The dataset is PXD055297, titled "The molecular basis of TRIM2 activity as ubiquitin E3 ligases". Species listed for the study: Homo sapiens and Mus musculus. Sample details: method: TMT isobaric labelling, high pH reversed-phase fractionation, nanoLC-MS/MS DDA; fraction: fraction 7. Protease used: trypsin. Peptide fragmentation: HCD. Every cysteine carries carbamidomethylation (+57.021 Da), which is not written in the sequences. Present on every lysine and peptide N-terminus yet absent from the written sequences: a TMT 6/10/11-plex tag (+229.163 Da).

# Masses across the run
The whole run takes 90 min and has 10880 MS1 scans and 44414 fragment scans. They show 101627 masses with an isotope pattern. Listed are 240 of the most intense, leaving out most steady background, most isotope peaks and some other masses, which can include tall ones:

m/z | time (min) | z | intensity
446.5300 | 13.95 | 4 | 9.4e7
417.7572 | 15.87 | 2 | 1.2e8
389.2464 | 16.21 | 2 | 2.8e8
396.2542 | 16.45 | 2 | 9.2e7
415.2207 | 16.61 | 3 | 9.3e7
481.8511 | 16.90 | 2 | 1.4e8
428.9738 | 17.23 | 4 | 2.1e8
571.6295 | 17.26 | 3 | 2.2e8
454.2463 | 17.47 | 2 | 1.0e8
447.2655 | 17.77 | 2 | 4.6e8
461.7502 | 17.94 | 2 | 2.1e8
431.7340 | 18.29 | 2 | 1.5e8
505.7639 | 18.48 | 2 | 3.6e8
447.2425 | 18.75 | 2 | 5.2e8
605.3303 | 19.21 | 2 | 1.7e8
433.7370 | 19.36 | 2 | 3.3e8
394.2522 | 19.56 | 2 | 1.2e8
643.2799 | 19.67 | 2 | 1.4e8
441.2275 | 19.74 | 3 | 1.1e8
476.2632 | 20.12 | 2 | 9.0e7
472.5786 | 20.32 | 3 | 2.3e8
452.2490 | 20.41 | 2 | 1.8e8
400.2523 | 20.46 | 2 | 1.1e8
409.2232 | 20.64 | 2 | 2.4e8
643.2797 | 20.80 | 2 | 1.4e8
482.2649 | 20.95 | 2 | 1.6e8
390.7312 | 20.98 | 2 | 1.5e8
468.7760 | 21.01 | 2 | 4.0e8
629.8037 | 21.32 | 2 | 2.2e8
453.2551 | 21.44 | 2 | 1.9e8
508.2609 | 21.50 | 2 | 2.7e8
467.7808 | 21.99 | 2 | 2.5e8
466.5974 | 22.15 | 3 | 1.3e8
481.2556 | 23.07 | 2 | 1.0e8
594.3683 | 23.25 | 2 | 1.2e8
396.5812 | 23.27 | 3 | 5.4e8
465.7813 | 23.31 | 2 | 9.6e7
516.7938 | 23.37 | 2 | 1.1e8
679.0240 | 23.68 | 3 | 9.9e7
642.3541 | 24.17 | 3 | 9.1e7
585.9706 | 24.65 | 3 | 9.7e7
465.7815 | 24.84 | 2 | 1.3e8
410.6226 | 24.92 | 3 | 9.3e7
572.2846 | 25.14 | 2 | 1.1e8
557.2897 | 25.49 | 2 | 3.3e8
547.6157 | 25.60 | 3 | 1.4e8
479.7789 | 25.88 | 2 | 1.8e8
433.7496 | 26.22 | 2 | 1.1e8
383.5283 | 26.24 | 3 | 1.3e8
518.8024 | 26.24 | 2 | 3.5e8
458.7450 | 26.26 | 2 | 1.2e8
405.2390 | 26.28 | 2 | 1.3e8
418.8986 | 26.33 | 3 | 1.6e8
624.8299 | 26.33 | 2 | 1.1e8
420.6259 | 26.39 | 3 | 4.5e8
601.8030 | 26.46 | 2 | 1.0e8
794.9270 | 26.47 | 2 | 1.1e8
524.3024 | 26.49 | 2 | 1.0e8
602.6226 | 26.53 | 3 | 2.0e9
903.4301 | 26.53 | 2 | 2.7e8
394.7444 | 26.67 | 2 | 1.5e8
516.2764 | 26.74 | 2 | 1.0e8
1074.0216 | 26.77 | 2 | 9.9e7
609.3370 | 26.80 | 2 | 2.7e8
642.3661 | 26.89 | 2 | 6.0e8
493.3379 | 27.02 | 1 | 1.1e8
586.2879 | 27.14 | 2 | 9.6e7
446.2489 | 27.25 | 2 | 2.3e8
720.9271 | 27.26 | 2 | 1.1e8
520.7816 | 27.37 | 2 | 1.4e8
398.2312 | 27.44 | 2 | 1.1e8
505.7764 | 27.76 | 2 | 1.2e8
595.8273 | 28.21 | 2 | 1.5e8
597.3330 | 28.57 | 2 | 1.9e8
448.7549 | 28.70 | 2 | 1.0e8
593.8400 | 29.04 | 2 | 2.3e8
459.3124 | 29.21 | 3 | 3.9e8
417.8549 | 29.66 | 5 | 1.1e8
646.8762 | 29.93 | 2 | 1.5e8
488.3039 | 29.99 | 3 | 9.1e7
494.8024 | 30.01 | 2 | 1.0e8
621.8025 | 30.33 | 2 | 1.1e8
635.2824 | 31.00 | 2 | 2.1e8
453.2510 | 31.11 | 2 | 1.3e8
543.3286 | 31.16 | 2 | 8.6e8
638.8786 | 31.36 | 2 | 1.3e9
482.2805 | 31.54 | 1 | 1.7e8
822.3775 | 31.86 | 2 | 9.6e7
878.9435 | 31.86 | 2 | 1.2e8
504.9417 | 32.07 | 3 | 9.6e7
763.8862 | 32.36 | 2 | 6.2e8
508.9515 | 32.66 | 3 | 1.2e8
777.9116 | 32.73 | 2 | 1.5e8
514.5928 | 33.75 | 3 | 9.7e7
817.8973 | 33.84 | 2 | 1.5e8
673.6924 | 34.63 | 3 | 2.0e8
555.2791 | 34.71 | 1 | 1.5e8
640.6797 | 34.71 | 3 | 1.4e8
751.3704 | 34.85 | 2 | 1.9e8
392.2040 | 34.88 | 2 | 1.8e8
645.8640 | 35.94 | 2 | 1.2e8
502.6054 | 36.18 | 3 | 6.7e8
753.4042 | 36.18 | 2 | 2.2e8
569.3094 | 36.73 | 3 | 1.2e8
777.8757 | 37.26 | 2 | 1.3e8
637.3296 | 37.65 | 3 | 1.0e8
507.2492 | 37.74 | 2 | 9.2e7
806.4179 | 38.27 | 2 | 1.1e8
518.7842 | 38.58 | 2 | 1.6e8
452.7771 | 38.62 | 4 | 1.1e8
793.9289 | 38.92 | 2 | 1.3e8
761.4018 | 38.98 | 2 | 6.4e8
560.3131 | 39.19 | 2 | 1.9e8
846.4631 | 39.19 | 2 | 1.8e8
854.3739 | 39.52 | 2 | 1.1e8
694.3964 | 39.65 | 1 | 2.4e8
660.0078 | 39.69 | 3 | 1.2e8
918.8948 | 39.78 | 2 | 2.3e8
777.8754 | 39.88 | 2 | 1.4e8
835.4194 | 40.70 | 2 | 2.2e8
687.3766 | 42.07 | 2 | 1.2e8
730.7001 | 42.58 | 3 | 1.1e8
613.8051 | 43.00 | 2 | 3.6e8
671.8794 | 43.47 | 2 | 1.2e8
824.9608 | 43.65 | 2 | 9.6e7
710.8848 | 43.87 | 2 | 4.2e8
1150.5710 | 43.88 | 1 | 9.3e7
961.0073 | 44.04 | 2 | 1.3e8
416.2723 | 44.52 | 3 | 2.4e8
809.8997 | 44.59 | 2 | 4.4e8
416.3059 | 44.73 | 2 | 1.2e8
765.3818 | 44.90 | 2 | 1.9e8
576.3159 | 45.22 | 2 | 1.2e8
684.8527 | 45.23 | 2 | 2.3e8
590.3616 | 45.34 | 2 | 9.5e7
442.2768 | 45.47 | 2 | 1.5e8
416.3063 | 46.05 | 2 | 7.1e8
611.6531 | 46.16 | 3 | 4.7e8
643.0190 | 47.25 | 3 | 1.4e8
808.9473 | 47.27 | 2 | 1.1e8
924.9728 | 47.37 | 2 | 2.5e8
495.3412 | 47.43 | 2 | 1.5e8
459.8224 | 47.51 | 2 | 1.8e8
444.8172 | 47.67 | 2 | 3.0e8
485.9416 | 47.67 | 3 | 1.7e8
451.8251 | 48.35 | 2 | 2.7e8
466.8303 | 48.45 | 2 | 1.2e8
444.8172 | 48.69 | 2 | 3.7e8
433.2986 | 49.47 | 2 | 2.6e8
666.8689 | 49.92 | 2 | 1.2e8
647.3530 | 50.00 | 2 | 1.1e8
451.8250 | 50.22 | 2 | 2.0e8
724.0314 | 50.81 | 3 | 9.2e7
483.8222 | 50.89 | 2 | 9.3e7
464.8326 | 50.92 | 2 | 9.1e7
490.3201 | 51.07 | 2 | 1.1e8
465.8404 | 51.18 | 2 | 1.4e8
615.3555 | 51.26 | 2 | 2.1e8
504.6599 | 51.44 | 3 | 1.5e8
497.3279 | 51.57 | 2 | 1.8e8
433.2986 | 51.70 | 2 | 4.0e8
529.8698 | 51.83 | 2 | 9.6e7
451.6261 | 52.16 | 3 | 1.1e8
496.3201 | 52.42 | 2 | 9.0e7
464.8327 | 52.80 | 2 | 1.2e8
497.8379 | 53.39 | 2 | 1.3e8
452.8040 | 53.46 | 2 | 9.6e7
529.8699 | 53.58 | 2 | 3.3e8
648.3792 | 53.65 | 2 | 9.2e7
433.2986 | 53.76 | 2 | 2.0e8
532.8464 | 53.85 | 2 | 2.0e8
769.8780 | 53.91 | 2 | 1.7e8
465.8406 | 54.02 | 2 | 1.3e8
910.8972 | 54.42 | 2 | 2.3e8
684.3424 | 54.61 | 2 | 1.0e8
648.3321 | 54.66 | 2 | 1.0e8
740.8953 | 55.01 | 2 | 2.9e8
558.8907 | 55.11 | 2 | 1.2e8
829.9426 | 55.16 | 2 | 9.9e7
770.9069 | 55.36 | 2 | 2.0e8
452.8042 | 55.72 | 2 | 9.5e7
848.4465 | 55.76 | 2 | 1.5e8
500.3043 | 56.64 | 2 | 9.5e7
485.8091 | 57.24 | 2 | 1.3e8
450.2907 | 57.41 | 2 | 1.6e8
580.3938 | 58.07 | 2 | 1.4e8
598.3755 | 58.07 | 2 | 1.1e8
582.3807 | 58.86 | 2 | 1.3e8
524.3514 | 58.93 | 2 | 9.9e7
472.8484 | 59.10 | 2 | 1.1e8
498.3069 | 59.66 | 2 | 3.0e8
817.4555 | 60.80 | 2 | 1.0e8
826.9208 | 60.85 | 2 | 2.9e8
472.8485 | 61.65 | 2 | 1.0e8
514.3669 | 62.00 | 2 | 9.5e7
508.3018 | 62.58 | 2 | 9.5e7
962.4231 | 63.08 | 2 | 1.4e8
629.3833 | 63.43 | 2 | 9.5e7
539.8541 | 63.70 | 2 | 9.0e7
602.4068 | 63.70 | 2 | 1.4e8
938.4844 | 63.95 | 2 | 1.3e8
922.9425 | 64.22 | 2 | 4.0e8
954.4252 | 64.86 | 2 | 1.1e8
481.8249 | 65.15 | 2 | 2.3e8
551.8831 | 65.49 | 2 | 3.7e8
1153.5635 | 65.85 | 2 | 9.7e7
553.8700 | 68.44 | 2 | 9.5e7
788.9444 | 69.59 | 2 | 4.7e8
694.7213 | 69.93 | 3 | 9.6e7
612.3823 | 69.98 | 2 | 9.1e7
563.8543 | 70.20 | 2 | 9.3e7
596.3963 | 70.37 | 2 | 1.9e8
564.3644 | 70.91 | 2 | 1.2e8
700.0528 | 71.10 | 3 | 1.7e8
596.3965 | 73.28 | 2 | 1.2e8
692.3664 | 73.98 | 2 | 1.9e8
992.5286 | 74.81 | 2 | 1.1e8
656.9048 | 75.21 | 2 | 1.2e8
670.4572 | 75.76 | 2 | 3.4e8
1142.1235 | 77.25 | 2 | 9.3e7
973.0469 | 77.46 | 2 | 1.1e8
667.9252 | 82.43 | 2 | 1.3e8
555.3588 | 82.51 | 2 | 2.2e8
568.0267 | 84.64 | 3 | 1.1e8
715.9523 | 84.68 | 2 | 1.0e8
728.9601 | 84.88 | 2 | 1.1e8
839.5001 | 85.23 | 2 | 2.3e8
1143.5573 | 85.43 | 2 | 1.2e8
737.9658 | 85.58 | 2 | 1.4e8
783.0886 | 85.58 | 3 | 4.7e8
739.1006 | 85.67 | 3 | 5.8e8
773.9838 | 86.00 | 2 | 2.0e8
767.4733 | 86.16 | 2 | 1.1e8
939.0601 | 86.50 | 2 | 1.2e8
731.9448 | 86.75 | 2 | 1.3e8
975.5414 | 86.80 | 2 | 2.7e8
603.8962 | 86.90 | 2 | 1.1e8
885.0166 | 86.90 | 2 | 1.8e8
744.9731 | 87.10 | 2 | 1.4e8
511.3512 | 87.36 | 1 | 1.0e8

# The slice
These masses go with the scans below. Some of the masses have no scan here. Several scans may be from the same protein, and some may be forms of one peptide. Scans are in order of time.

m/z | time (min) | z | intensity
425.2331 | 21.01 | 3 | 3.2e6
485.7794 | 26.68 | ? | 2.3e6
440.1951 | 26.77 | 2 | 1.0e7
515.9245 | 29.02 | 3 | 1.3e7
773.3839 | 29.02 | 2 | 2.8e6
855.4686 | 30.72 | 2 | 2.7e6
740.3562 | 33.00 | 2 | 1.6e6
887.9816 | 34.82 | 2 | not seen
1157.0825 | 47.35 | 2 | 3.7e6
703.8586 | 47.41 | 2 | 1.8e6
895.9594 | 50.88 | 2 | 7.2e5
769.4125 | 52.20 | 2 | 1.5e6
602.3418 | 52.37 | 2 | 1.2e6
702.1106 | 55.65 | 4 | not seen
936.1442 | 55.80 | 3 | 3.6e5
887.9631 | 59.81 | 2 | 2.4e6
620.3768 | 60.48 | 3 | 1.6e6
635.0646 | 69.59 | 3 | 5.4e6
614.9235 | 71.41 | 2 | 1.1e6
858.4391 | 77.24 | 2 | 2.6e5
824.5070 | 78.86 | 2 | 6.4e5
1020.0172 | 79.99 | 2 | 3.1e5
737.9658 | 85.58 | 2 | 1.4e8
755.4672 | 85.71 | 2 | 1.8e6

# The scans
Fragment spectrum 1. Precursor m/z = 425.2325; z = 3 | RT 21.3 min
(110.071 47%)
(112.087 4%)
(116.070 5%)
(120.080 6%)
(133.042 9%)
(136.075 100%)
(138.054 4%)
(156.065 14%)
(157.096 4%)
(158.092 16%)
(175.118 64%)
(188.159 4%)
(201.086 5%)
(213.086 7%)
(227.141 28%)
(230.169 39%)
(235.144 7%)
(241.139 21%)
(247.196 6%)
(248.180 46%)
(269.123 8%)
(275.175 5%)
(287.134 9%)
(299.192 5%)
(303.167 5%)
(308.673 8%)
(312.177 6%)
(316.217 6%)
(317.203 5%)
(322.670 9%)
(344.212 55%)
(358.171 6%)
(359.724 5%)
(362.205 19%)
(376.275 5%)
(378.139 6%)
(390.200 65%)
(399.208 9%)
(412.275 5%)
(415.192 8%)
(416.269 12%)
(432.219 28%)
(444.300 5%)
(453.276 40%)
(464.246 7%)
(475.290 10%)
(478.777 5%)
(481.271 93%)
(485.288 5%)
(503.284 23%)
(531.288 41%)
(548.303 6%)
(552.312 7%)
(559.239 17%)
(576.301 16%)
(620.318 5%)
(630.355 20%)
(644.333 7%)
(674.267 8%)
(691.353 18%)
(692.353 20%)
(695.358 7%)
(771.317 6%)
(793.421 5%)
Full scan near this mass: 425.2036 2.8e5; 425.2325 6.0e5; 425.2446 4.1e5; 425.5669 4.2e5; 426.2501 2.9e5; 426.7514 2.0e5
Fragment assignments:
imm. Y 136.075
b2+ 481.271
y1+ 175.118
b1+ 344.212
imm. H 110.071
y5+ 531.288
a2+ 453.276
tag ion 230.169
y4+ 432.219
b2++ 241.139
y6+ 630.355
int. YVV 362.205
y1-NH3+ 158.092
y2-NH3+ 287.134
b3++ 322.670
y4-NH3+ 415.192
b2-NH3+ 464.246
b3+ 644.333
y3-NH3+ 358.171
a1+ 316.217
int. AE 201.086
y7+ 793.421
int. VG 157.096
imm. R-NH3 112.087
Candidates, best first:
1) NHYVVGAER [0.99]
Source protein: Homeobox protein EMX1 (Emx1, Q04742) (or a close relative)

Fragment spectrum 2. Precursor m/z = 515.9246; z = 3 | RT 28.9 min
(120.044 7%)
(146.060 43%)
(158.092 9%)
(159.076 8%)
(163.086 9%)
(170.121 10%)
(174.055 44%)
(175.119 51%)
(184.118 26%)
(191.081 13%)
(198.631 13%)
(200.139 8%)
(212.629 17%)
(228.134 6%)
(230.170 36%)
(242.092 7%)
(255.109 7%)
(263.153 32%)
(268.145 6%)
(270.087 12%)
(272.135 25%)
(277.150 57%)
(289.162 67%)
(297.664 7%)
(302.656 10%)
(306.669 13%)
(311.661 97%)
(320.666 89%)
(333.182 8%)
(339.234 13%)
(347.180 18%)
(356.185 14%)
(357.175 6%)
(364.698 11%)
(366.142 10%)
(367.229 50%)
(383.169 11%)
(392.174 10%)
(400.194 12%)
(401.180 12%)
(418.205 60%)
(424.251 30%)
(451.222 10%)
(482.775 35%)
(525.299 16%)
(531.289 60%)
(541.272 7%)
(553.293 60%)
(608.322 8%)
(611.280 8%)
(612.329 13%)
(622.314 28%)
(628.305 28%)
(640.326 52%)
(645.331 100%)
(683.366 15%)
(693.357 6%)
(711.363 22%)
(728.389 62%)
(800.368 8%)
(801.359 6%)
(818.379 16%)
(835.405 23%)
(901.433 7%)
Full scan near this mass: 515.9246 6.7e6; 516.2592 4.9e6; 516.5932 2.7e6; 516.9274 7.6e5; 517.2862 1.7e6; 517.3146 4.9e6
Fragment assignments:
y5+ 645.331
b4-H2O++ 311.661
b4++ 320.666
y2+ 289.162
y4+ 531.289
y3+ 418.205
b3+ 553.293
b3++ 277.150
b4+ 640.326
y1+ 175.119
b1+ 367.229
tag ion 230.170
b2+ 424.251
b4-H2O+ 622.314
y5-NH3+ 628.305
b1++ 184.118
y2-NH3+ 272.135
y6+ 835.405
b5+ 711.363
b5-H2O++ 347.180
b2++ 212.629
y6-NH3+ 818.379
a3+ 525.299
a5+ 683.366
b5++ 356.185
a1+ 339.234
a4+ 612.329
y3-H2O+ 400.194
y3-NH3+ 401.180
b6++ 451.222
y1-NH3+ 158.092
int. SA 159.076
int. NL-CO 200.139
b6+ 901.433
int. NLE 357.175
b5-H2O+ 693.357
int. NL 228.134
b3-H2O++ 268.145
Candidates, best first:
1) HGESAW[+3.9949]NLENR [0.90]
Source protein: Phosphoglycerate mutase 1 (Pgam1, Q9DBJ1)

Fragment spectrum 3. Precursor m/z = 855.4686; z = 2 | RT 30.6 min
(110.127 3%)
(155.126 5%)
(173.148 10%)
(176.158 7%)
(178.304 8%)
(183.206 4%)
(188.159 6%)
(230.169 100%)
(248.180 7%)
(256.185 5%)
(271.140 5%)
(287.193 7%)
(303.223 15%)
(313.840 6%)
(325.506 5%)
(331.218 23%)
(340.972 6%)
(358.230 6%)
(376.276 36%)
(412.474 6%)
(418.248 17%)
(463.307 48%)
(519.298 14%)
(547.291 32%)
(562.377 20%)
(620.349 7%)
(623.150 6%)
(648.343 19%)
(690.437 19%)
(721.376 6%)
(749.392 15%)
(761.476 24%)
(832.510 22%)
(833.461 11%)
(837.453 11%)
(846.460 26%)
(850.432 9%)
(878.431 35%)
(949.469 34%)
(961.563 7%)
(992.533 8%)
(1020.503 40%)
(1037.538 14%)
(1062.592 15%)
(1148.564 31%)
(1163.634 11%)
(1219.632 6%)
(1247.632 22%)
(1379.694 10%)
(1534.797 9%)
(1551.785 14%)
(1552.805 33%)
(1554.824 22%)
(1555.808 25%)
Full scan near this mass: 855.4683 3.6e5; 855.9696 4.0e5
Fragment assignments:
tag ion 230.169
y2+ 463.307
b8+ 1020.503
y1+ 376.276
b6+ 878.431
b7+ 949.469
b3+ 547.291
b9+ 1148.564
precursor-H2O++ 846.460
y5+ 761.476
b1+ 331.218
y6+ 832.510
b10+ 1247.632
y3+ 562.377
b4+ 648.343
y4+ 690.437
b2+ 418.248
a1+ 303.223
y8+ 1062.592
b5+ 749.392
a3+ 519.298
y9+ 1163.634
a6+ 850.432
y7+ 961.563
a4+ 620.349
a10+ 1219.632
int. AAQ 271.140
Candidates, best first:
1) TSETTEAAQVSK [0.99]
Source protein: PDZ domain-containing protein 8 (Pdzd8, B9EJ80)

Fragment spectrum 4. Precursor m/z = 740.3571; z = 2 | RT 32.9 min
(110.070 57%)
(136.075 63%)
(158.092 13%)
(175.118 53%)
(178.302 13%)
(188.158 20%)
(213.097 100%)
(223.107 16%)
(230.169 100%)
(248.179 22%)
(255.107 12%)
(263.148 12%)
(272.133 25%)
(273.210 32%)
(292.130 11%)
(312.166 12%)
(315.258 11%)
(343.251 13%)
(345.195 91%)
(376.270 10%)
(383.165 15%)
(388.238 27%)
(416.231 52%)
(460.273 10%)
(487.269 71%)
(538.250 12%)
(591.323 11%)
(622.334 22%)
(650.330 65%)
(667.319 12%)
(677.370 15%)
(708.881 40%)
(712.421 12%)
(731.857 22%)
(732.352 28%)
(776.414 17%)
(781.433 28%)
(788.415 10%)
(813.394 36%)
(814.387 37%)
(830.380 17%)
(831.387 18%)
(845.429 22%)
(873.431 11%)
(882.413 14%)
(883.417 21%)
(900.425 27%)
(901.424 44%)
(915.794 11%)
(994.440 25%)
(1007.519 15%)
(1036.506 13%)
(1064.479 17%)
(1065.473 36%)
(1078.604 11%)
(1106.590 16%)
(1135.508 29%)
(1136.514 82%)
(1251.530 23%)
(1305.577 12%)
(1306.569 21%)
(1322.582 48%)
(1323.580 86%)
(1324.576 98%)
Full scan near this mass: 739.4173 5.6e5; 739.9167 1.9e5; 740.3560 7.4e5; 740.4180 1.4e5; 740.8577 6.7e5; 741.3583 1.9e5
Fragment assignments:
tag ion 230.169
b1+ 345.195
b3+ 487.269
b4+ 650.330
imm. Y 136.075
y1+ 175.118
b2+ 416.231
b5+ 813.394
y9+ 1135.508
b6+ 900.425
a2+ 388.238
y2-NH3+ 272.133
a4+ 622.334
y6+ iso1 831.387
y8+ 1064.479
y6+ 830.380
b6-H2O+ 882.413
y1-NH3+ 158.092
y5+ 667.319
b9+ 1305.577
Candidates, best first:
1) DAAYYSYQNR [0.99]
Source protein: Histone lysine acetyltransferase CREBBP (Crebbp, P45481)

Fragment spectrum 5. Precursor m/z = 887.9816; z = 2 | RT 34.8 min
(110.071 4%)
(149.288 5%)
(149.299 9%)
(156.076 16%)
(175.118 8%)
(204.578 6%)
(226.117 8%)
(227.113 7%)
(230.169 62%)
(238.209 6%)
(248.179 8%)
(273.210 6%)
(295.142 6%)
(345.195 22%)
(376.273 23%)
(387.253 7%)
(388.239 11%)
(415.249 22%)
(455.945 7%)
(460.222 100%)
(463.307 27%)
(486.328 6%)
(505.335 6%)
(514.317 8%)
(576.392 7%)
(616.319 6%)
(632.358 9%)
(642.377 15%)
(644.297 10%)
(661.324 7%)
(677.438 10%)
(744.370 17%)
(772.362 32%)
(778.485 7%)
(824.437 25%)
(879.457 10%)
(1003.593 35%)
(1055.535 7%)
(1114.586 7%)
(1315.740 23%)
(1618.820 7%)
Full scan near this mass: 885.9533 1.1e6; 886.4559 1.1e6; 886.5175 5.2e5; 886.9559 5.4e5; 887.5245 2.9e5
Fragment assignments:
b2+ 460.222
tag ion 230.169
y7+ 1003.593
b5+ 772.362
y2+ 463.307
y10+ 1315.740
y1+ 376.273
b1+ 345.195
a5+ 744.370
b4+ 644.297
precursor-NH3++ 879.457
y4+ 677.438
int. QP 226.117
y3+ 576.392
y5+ 778.485
Candidates, best first:
1) DDPSQPQTTISK [0.99]
Source protein: Histone lysine acetyltransferase CREBBP (Crebbp, P45481)

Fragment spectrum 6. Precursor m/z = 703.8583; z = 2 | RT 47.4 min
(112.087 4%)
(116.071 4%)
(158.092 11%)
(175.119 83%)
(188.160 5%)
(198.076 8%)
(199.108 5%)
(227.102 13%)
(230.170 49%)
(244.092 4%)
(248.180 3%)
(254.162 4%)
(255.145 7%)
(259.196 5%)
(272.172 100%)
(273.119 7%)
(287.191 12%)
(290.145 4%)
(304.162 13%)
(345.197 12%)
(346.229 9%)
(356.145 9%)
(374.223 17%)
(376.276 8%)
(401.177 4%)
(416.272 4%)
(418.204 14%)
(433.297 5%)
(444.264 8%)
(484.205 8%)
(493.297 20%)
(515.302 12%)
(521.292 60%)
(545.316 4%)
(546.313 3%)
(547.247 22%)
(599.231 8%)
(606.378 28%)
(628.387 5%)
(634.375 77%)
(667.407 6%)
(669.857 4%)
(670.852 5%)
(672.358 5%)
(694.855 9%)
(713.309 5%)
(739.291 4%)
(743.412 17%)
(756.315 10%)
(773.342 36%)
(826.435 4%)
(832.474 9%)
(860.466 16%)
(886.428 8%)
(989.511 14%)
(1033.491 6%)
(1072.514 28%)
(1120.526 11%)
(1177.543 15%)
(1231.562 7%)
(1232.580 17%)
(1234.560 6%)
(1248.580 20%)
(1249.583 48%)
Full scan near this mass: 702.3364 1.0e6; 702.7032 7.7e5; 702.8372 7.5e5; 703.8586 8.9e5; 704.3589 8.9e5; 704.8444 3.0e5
Fragment assignments:
y1+ 175.119
b4+ 634.375
b3+ 521.292
tag ion 230.170
y6+ 773.342
a4+ 606.378
y4+ 547.247
a3+ 493.297
b2+ 374.223
b6+ 860.466
y3+ 418.204
b7+ 989.511
int. PE 227.102
b1+ 287.191
y9+ 1120.526
y1-NH3+ 158.092
y6-NH3+ 756.315
precursor-H2O++ 694.855
int. PEE 356.145
a6+ 832.474
a2+ 346.229
int. PEEQD 599.231
y7+ 886.428
int. PEEQ 484.205
y2-NH3+ 273.119
y8+ 1033.491
int. PE-CO 199.108
a1+ 259.196
imm. R-NH3 112.087
y2+ 290.145
y3-NH3+ 401.177
int. QD 244.092
Candidates, best first:
1) GSFLPEEQDR [0.99]
Source protein: Kinesin-like protein KIF15 (Kif15, Q6P9L6)

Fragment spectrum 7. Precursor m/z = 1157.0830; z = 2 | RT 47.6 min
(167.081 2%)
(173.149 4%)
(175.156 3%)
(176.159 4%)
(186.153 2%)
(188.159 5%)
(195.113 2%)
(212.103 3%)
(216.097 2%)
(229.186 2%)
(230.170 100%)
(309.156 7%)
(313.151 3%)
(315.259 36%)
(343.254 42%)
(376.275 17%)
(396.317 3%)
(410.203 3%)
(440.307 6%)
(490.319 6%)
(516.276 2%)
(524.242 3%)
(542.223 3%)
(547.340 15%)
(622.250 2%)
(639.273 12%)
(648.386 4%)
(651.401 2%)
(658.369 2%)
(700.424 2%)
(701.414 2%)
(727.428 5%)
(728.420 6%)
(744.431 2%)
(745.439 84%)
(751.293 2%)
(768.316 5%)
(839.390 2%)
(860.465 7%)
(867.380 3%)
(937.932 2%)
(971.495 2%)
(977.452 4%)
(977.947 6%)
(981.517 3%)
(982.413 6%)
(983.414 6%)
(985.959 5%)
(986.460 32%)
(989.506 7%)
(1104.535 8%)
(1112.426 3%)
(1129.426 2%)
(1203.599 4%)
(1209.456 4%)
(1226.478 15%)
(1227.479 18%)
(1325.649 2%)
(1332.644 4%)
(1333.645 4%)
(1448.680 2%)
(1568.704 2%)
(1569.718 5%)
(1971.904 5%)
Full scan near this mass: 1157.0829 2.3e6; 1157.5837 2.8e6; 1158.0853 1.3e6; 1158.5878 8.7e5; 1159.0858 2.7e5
Fragment assignments:
tag ion 230.170
y5+ 745.439
b1+ 343.254
a1+ 315.259
y1+ 376.275
y3+ 547.340
int. PPNTND 639.273
y8+ 1104.535
y6+ 860.465
int. PPN 309.156
y7+ 989.506
y2+ 490.319
b2+ 440.307
y16-NH3++ iso1 977.947
y16++ 985.959
y5-H2O+ 727.428
y4+ 648.386
y16-NH3++ 977.452
y10+ iso1 1333.645
y10+ 1332.644
y9+ 1203.599
int. PPNT 410.203
int. PN 212.103
int. PNTND 542.223
int. PPNTN 524.242
b7+ 981.517
int. PNT 313.151
b4+ 651.401
int. NT 216.097
y7-H2O+ 971.495
int. PP 195.113
Candidates, best first:
1) LPPNTNDEVDEDPTGNK [0.99]
Source protein: Splicing factor 3B subunit 3 (Sf3b3, Q921M3)

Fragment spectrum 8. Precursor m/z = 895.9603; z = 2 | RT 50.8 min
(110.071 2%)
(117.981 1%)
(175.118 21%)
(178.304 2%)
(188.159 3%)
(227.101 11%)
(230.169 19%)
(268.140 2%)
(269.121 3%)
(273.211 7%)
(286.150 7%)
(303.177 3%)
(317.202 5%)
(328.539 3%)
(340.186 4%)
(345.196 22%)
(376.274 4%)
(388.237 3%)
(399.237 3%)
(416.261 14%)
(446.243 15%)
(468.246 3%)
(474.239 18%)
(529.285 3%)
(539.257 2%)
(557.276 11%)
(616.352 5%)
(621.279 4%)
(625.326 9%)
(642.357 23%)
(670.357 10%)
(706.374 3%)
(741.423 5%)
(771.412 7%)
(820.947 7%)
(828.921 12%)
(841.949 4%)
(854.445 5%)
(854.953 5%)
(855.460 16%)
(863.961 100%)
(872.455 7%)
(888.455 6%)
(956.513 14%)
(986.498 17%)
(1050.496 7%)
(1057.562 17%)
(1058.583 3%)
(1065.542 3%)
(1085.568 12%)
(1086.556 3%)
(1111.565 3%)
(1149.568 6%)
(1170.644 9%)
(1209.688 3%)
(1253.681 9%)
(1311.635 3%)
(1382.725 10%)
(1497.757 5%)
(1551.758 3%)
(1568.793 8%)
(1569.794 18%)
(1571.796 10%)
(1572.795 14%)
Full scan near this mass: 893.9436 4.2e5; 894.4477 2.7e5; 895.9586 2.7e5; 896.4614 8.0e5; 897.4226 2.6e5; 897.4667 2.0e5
Fragment assignments:
precursor-CH4SO++ 863.961
y5+ 642.357
b1+ 345.196
y1+ 175.118
tag ion 230.169
b2+ 474.239
b7-CH4SO+ 986.498
y9+ 1057.562
y7+ 855.460
a2+ 446.243
y8+ 956.513
y3+ 416.261
b8-CH4SO+ 1085.568
b3-CH4SO+ 557.276
b4-CH4SO+ 670.357
y12-CH4SO+ 1382.725
y11-CH4SO+ 1253.681
y10+ 1170.644
y5-NH3+ 625.326
b7+ 1050.496
y2-NH3+ 286.150
b5-CH4SO+ 771.412
b6-CH4SO+ 872.455
b8+ 1149.568
y6+ 741.423
a1+ 317.202
b3+ 621.279
int. PEI 340.186
y2+ 303.177
y3-NH3+ 399.237
y9++ 529.285
int. PEIQ 468.246
Candidates, best first:
1) DEM[+15.9949]LTTNVPEIQR [0.99]
Source protein: ATP-dependent RNA helicase DHX8 (Dhx8, A2A4P0)

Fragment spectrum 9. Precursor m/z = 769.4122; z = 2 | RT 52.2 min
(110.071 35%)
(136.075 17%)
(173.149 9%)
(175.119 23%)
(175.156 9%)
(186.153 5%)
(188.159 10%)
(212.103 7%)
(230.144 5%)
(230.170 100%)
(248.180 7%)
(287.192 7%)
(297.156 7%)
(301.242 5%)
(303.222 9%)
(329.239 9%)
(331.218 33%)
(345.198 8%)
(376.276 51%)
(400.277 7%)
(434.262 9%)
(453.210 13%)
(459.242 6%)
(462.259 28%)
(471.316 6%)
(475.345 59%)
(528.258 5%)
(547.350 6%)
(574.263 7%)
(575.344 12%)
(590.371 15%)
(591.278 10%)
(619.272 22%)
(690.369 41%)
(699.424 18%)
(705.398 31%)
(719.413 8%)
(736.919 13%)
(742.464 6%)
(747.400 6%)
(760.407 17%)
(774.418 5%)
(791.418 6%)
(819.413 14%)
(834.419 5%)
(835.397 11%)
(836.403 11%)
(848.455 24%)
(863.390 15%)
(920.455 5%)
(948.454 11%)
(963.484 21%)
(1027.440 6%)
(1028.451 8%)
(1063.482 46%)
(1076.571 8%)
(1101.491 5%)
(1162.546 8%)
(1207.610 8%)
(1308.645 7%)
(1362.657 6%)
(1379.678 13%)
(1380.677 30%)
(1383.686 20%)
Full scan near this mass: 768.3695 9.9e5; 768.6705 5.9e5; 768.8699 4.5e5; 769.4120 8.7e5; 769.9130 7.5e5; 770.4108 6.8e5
Fragment assignments:
tag ion 230.170
y2+ 475.345
y1+ 376.276
b7+ 1063.482
b4+ 690.369
b1+ 331.218
b2+ 462.259
y5+ 848.455
y6+ 963.484
precursor-H2O++ 760.407
y3+ 590.371
b5+ 819.413
b3+ 575.344
b6+ 948.454
a1+ 303.222
a2+ 434.262
b8+ 1162.546
y4+ 719.413
y7+ 1076.571
y8+ 1207.610
a3+ 547.350
a5+ 791.418
a6+ 920.455
Candidates, best first:
1) TMLDEEDVK [0.99]
Source protein: ATP-dependent RNA helicase DHX8 (Dhx8, A2A4P0)

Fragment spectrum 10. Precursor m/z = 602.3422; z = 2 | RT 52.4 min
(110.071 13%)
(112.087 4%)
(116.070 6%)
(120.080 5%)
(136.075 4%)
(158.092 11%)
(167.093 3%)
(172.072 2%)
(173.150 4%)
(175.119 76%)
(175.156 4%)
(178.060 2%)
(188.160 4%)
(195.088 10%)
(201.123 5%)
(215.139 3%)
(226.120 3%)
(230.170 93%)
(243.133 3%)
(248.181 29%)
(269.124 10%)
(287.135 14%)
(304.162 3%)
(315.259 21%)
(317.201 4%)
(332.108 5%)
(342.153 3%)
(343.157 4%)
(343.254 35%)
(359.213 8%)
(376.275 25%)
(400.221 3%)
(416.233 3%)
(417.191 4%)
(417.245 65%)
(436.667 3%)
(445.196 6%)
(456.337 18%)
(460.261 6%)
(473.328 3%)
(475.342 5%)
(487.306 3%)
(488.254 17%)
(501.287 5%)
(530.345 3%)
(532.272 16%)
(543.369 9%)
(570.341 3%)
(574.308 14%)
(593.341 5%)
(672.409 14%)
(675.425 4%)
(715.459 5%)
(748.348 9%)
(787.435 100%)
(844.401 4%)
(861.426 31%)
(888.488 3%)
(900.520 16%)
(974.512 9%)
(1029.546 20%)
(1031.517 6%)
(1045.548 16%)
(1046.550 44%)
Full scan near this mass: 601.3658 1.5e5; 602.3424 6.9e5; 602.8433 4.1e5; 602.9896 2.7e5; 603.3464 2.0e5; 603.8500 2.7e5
Fragment assignments:
b5+ 787.435
tag ion 230.170
y1+ 175.119
y3+ 417.245
b1+ 343.254
y7+ 861.426
a1+ 315.259
b2+ 456.337
y4+ 532.272
b6+ 900.520
b4+ 672.409
y2-NH3+ 287.135
y1-NH3+ 158.092
y6+ 748.348
b3+ 543.369
precursor-H2O++ 593.341
int. LS 201.123
int. SED 332.108
imm. R-NH3 112.087
y7-NH3+ 844.401
y2+ 304.162
y3-NH3+ 400.221
int. IE 243.133
int. IE-CO 215.139
Candidates, best first:
1) ILSEDIER [0.99]
Source protein: Kinesin-like protein KIF15 (Kif15, Q6P9L6)

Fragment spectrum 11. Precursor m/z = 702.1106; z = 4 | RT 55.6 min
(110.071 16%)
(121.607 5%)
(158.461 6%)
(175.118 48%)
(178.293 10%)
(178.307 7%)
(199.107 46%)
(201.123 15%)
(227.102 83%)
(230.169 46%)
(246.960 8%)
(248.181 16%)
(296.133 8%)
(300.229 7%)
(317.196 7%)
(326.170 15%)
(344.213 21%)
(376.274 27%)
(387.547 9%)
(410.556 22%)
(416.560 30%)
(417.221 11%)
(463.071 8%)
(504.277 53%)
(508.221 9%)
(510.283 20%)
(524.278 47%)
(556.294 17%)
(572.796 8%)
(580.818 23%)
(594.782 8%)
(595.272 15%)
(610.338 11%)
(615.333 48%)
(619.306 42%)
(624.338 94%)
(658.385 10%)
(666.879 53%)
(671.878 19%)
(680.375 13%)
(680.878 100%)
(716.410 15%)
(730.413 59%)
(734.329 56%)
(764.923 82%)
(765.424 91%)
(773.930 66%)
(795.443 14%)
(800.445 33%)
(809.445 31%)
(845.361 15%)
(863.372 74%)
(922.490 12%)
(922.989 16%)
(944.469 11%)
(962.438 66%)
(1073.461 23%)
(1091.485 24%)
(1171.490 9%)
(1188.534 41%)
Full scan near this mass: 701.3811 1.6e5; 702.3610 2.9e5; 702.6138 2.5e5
Fragment assignments:
b10++ 680.878
b9++ 624.338
b12-NH3++ 765.424
int. PE 227.102
b12-H2O++ 764.923
y7+ 863.372
y8+ 962.438
b12++ 773.930
b11++ 730.413
y6+ 734.329
y4+ 504.277
b15+++ 615.333
y1+ 175.118
b7++ 524.278
tag ion 230.169
int. PT 199.107
y5+ 619.306
y10+ 1188.534
b13-H2O++ 800.445
b5+ 809.445
b9+++ 416.560
y9+ 1091.485
y9-H2O+ 1073.461
b8++ 580.818
b1+ 344.213
b10-H2O++ 671.878
b3+ 556.294
b15++ iso1 922.989
imm. H 110.071
int. LS 201.123
int. PEV 326.170
y7-H2O+ 845.361
b15++ 922.490
b8+++ 387.547
Candidates, best first:
1) NPDRPTHLSLVSAPEVEDDSLER [0.99]
Source protein: ATP-dependent RNA helicase DHX8 (Dhx8, A2A4P0)

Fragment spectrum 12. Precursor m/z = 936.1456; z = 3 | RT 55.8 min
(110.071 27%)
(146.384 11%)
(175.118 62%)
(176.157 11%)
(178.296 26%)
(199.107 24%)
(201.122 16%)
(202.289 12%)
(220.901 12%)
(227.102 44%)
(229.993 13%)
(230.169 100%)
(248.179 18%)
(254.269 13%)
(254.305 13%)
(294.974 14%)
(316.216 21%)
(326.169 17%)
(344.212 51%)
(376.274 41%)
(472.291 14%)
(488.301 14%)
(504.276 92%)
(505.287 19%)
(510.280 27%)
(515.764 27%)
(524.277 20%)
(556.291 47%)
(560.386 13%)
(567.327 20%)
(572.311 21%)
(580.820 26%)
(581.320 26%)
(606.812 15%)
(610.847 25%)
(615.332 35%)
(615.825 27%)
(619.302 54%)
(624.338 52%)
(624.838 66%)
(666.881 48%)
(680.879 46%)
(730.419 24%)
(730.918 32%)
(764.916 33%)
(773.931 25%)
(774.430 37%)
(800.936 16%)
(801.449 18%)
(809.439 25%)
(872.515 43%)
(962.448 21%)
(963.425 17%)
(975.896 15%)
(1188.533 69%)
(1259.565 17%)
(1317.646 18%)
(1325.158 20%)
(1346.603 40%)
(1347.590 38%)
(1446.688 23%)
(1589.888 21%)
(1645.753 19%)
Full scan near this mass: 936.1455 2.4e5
Fragment assignments:
tag ion 230.169
y4+ 504.276
y10+ 1188.533
b9++ iso1 624.838
y1+ 175.118
y5+ 619.302
b9++ 624.338
b1+ 344.212
b3+ 556.291
b10++ 680.879
int. PE 227.102
y12+ 1346.603
b12++ iso1 774.430
b9-H2O++ 615.332
b12-H2O++ 764.916
b11++ iso1 730.918
b9-NH3++ 615.825
b7-NH3++ 515.764
imm. H 110.071
b8++ 580.820
b8++ iso1 581.320
b12++ 773.931
b5+ 809.439
b11++ 730.419
int. PT 199.107
y8+ 962.448
a1+ 316.216
b8-NH3++ 572.311
b7++ 524.277
int. PEV 326.169
y11+ 1259.565
int. LS 201.122
b13-NH3++ 800.936
Candidates, best first:
1) NPDRPTHLSLVSAPEVEDDSLER as its M+1 isotope [0.98]
Source protein: ATP-dependent RNA helicase DHX8 (Dhx8, A2A4P0)

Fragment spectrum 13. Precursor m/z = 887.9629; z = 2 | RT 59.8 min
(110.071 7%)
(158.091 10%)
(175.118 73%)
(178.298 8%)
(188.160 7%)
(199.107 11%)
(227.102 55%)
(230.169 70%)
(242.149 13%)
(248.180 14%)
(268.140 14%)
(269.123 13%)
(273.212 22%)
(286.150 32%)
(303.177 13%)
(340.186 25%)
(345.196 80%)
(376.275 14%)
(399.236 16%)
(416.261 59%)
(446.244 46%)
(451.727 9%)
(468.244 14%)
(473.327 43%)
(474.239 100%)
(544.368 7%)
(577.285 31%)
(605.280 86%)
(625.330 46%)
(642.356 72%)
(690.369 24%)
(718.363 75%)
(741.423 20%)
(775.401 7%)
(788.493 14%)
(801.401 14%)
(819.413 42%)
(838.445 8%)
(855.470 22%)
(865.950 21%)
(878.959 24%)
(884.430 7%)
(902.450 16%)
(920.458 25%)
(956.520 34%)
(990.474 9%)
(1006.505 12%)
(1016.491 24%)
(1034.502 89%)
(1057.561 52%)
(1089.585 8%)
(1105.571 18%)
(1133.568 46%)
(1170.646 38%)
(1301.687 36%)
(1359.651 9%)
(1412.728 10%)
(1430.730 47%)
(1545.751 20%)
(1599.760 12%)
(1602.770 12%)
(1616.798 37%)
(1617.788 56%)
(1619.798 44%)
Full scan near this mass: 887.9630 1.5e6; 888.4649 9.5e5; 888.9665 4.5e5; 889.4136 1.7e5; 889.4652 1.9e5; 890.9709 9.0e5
Relative to scan 8, the neutral mass is about 15.99 Da lighter. Recurring here: scan 8's y2+, y3+, y5+, y6+, y7+, y8+, y9+ and y10+. Shifted by that mass: that scan's b3+ to 605.280, b7+ to 1034.502, b8+ to 1133.568.
Fragment assignments:
b2+ 474.239
b7+ 1034.502
b3+ 605.280
b1+ 345.196
b4+ 718.363
y1+ 175.118
y5+ 642.356
tag ion 230.169
y3+ 416.261
int. PE 227.102
y9+ 1057.561
y12+ 1430.730
y5-NH3+ 625.330
a2+ 446.244
b8+ 1133.568
b5+ 819.413
y10+ 1170.646
y11+ 1301.687
y8+ 956.520
y2-NH3+ 286.150
a3+ 577.285
int. PEI 340.186
b6+ 920.458
a4+ 690.369
precursor-H2O++ 878.959
b7-H2O+ 1016.491
y7+ 855.470
y6+ 741.423
a8+ 1105.571
b6-H2O+ 902.450
y3-NH3+ 399.236
b5-H2O+ 801.401
int. PEIQ 468.244
int. IQ 242.149
y2+ 303.177
a7+ 1006.505
int. PE-CO 199.107
y1-NH3+ 158.091
y12-H2O+ 1412.728
y7-NH3+ 838.445
Candidates, best first:
1) DEMLTTNVPEIQR [0.99]
Source protein: ATP-dependent RNA helicase DHX8 (Dhx8, A2A4P0)

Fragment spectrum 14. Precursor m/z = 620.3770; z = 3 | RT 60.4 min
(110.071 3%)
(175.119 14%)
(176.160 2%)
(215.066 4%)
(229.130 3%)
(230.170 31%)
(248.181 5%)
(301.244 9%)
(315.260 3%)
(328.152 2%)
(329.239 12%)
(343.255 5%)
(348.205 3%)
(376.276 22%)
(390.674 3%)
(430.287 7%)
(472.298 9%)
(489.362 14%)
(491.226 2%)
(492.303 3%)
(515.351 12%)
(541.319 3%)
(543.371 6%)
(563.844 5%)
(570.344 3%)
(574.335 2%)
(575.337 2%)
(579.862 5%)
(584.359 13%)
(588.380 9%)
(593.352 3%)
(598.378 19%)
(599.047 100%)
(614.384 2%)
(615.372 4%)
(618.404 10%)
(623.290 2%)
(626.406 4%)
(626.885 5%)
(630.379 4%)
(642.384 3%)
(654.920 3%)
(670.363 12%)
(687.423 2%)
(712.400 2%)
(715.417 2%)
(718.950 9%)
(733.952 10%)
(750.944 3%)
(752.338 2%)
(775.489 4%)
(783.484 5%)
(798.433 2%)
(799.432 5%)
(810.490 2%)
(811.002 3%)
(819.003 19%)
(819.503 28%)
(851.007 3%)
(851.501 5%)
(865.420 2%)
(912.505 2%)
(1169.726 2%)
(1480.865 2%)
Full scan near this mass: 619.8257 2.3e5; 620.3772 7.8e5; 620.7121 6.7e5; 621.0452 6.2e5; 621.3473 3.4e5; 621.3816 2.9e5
Fragment assignments:
precursor-CH4SO+++ 599.047
tag ion 230.170
y1+ 175.119
b1+ 329.239
a1+ 301.244
b2+ 430.287
b3+ 543.371
b7++ 630.379
b4-CH4SO+ 626.406
b9++ 750.944
y2-NH3+ 229.130
precursor-H2O+++ 614.384
y6+ 715.417
y8+ 1169.726
Candidates, best first:
1) VTIM[+15.9949]PKDIQLAR [0.90]
Source protein: Histone H3.3 (H3-3a, P84244) (or a close relative)

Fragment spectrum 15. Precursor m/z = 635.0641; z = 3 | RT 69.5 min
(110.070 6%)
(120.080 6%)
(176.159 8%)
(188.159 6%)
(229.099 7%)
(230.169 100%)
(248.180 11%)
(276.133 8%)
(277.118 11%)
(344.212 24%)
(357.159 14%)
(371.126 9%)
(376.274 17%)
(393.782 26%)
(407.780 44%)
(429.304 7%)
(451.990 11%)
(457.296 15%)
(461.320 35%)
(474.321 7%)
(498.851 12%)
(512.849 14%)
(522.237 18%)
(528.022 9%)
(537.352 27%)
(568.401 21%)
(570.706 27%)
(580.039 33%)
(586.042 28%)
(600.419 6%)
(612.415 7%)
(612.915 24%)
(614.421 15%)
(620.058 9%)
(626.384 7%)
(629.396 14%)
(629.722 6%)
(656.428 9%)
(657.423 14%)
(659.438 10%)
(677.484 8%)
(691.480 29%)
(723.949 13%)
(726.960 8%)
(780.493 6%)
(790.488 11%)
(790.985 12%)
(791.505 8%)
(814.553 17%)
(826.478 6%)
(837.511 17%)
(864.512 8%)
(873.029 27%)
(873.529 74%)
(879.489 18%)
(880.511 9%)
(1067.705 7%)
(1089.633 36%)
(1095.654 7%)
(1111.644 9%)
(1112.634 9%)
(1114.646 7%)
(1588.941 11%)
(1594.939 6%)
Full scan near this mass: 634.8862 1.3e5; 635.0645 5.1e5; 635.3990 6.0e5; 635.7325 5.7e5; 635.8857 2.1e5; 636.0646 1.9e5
Fragment assignments:
tag ion 230.169
b3++ 407.780
y7+ 1089.633
b6++ 691.480
b1+ 344.212
int. LKP 568.401
y5+ 879.489
y4+ 522.237
b3+ 814.553
b2+ 457.296
int. PMQ 357.159
b5++ 512.849
y8++ 723.949
y2-NH3+ 277.118
y2-H2O+ 276.133
a2+ 429.304
y9++ 780.493
imm. F 120.080
Candidates, best first:
1) NLKPIKPMQF [0.99]
Source protein: Phosphoglycerate mutase 1 (Pgam1, Q9DBJ1) (or a close relative)

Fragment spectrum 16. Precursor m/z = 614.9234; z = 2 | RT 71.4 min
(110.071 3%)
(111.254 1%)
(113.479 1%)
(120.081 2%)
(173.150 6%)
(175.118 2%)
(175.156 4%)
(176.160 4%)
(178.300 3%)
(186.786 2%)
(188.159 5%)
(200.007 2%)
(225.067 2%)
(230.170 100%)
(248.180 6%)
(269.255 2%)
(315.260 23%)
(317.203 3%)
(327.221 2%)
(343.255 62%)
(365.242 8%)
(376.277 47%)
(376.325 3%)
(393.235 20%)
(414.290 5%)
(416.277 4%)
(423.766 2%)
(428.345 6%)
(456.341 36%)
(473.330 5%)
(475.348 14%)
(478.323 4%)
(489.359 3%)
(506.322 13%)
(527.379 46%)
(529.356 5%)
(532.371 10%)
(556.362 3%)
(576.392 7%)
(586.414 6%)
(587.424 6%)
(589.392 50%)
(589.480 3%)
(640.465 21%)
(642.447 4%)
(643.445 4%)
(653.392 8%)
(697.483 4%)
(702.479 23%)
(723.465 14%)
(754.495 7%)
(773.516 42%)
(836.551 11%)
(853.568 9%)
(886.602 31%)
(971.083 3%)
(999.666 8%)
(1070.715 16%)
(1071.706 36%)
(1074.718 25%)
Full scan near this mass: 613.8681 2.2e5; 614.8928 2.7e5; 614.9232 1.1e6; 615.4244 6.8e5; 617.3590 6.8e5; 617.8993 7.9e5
Fragment assignments:
tag ion 230.170
b1+ 343.255
y4+ 589.392
y1+ 376.277
b3+ 527.379
y6+ 773.516
b2+ 456.341
y7+ 886.602
y5+ 702.479
a1+ 315.260
b4+ 640.465
y2+ 475.348
y3+ 532.371
b7+ 853.568
b6+ 754.495
a2+ 428.345
b5+ 697.483
Candidates, best first:
1) LIAIGGVK [0.99]
Source protein: PDZ domain-containing protein 8 (Pdzd8, B9EJ80)

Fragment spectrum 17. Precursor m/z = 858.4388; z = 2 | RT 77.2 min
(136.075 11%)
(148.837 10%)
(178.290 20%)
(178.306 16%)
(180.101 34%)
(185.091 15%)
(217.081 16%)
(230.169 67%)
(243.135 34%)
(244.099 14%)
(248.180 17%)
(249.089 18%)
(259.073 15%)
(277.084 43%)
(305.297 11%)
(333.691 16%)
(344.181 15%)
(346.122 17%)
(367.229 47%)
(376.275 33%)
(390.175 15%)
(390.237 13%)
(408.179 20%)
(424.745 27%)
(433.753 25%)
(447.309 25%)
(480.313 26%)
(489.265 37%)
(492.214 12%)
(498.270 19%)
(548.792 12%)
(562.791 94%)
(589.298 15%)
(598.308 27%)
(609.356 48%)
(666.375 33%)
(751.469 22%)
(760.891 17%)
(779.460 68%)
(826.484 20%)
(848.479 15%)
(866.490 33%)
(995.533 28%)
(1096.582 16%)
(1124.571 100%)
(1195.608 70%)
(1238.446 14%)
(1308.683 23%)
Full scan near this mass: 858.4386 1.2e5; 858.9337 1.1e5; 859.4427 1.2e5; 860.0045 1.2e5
Fragment assignments:
b8+ 1124.571
b8++ 562.791
b9+ 1195.608
b5+ 779.460
tag ion 230.169
b3+ 609.356
b1+ 367.229
int. M[+15.9949]E 277.084
b7-H2O++ 489.265
y2-H2O+ 243.135
b6+ 866.490
b4+ 666.375
b7+ 995.533
b9++ 598.308
b6-H2O++ 424.745
b2+ 480.313
b6++ 433.753
a5+ 751.469
y3+ 408.179
b7++ 498.270
int. M[+15.9949]E-CO 249.089
int. SEE 346.122
int. SE 217.081
a8+ 1096.582
int. M[+15.9949]E-H2O 259.073
b6-H2O+ 848.479
y3-CH4SO+ 344.181
Candidates, best first:
1) HLEGLSEEAIM[+15.9949]EL [0.99]
Source protein: Phosphoglycerate mutase 1 (Pgam1, Q9DBJ1)

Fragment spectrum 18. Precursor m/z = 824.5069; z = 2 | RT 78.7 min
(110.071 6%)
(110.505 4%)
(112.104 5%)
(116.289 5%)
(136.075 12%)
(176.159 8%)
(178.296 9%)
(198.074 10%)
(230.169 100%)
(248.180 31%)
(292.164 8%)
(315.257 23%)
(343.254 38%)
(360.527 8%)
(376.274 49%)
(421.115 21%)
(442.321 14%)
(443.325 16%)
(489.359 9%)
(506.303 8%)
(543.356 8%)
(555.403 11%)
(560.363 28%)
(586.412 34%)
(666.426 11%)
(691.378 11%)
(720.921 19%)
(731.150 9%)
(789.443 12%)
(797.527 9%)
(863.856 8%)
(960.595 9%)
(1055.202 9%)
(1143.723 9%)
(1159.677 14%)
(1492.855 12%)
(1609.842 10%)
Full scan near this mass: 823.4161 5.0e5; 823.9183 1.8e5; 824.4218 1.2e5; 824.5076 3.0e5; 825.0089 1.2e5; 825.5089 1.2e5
Fragment assignments:
tag ion 230.169
y1+ 376.274
b1+ 343.254
y3+ 560.363
a1+ 315.257
b2+ 442.321
imm. Y 136.075
b3+ 555.403
b5+ 797.527
b6+ 960.595
Candidates, best first:
1) IVILEYQPSK [0.85]
Source protein: Splicing factor 3B subunit 3 (Sf3b3, Q921M3)

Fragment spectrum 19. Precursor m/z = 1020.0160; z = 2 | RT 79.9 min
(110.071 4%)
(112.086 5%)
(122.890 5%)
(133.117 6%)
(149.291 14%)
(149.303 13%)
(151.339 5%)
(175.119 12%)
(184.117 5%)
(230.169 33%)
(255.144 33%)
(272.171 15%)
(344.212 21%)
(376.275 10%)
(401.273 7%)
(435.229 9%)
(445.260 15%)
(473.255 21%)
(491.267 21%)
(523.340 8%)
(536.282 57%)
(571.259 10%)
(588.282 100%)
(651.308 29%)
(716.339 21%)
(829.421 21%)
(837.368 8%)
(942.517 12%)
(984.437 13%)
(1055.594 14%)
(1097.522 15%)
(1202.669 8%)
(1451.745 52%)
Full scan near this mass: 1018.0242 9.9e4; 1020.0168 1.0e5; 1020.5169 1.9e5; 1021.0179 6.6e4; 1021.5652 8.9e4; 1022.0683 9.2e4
Fragment assignments:
b3+ 588.282
y4+ 536.282
y12+ 1451.745
tag ion 230.169
y2-NH3+ 255.144
y5+ 651.308
b5+ 829.421
b1+ 344.212
b4+ 716.339
b2+ 473.255
y2+ 272.171
y9+ 1097.522
a2+ 445.260
b7+ 1055.594
y8+ 984.437
b6+ 942.517
y1+ 175.119
b3-NH3+ 571.259
y3+ 435.229
y7+ 837.368
b8+ 1202.669
imm. R-NH3 112.086
Candidates, best first:
1) NEN[+0.9840]QLIIFADDTYPR [0.99]
Source protein: Splicing factor 3B subunit 3 (Sf3b3, Q921M3)

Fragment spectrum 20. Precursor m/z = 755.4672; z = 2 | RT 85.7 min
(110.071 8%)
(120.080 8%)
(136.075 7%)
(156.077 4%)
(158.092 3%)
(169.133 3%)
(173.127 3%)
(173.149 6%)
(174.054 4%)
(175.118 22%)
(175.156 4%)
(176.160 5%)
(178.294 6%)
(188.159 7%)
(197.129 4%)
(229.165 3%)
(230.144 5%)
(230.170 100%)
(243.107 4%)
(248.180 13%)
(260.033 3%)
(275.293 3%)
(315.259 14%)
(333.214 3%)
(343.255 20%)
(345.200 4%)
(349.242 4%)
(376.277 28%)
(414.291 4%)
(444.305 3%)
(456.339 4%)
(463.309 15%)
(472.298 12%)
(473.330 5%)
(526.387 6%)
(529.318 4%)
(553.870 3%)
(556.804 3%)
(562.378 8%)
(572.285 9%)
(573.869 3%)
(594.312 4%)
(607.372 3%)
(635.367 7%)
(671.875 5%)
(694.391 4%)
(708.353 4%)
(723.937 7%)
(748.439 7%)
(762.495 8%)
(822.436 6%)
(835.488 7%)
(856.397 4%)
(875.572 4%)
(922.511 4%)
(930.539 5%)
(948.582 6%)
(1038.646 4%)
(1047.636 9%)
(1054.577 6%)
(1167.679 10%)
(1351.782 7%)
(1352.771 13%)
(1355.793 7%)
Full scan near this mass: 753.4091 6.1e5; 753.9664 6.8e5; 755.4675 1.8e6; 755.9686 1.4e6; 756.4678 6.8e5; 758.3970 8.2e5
Fragment assignments:
tag ion 230.170
y1+ 376.277
b1+ 343.255
y2+ 463.309
a1+ 315.259
b2+ 472.298
y8+ 1167.679
b7+ 1047.636
y3+ 562.378
y5+ 762.495
imm. Y 136.075
b5+ 835.488
b3+ 635.367
b4+ 748.439
b6-H2O+ 930.539
y7+ 1038.646
y6+ 875.572
a3+ 607.372
a2+ 444.305
Candidates, best first:
1) LEYLSLVSK [0.99]
Source protein: ATP-dependent RNA helicase DHX8 (Dhx8, A2A4P0)

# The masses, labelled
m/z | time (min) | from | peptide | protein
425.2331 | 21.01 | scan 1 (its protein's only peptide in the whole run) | NHYVVGAER | Emx1 (or a close relative) (rests on one peptide)
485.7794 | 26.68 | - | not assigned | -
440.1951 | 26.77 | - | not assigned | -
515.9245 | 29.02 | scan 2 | HGESAW[+3.9949]NLENR | Pgam1
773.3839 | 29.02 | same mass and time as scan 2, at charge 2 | HGESAW[+3.9949]NLENR | Pgam1
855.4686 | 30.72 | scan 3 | TSETTEAAQVSK | Pdzd8
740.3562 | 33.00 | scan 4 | DAAYYSYQNR | Crebbp
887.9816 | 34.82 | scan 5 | DDPSQPQTTISK | Crebbp
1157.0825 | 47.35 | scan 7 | LPPNTNDEVDEDPTGNK | Sf3b3
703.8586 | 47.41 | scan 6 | GSFLPEEQDR | Kif15
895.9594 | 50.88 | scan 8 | DEM[+15.9949]LTTNVPEIQR | Dhx8
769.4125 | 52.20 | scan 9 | TMLDEEDVK | Dhx8
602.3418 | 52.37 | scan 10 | ILSEDIER | Kif15
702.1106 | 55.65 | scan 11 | NPDRPTHLSLVSAPEVEDDSLER | Dhx8
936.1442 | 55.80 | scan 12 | NPDRPTHLSLVSAPEVEDDSLER as its M+1 isotope | Dhx8
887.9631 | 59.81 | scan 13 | DEMLTTNVPEIQR | Dhx8
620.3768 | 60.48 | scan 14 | VTIM[+15.9949]PKDIQLAR | H3-3a (or a close relative)
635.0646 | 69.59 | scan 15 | NLKPIKPMQF | Pgam1 (or a close relative)
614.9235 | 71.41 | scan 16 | LIAIGGVK | Pdzd8
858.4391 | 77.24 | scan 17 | HLEGLSEEAIM[+15.9949]EL | Pgam1
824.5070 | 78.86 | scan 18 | IVILEYQPSK | Sf3b3
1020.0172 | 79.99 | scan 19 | NEN[+0.9840]QLIIFADDTYPR | Sf3b3
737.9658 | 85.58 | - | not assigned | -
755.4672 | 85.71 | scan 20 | LEYLSLVSK | Dhx8

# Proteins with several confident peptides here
- Scans 2, 15 and 17: 3 peptides of Phosphoglycerate mutase 1 (Pgam1, Q9DBJ1). These scans cover residues 11-21, 196-208 and 223-232 of its 254 residues. 1 of the peptides could also come from a close relative.
- Scans 3 and 16: 2 peptides of PDZ domain-containing protein 8 (Pdzd8, B9EJ80). These scans cover residues 415-422 and 563-574 of its 1147 residues.
- Scans 4 and 5: 2 peptides of Histone lysine acetyltransferase CREBBP (Crebbp, P45481). These scans cover residues 1225-1234 and 1254-1265 of its 2441 residues.
- Scans 6 and 10: 2 peptides of Kinesin-like protein KIF15 (Kif15, Q6P9L6). These scans cover residues 479-488 and 1051-1058 of its 1387 residues.
- Scans 7, 18 and 19: 3 peptides of Splicing factor 3B subunit 3 (Sf3b3, Q921M3). These scans cover residues 87-96, 1017-1031 and 1058-1074 of its 1217 residues.
- Scans 8, 9, 11, 12, 13 and 20: 4 peptides of ATP-dependent RNA helicase DHX8 (Dhx8, A2A4P0). These scans cover residues 25-33, 132-140, 390-412 and 934-946 of its 1244 residues.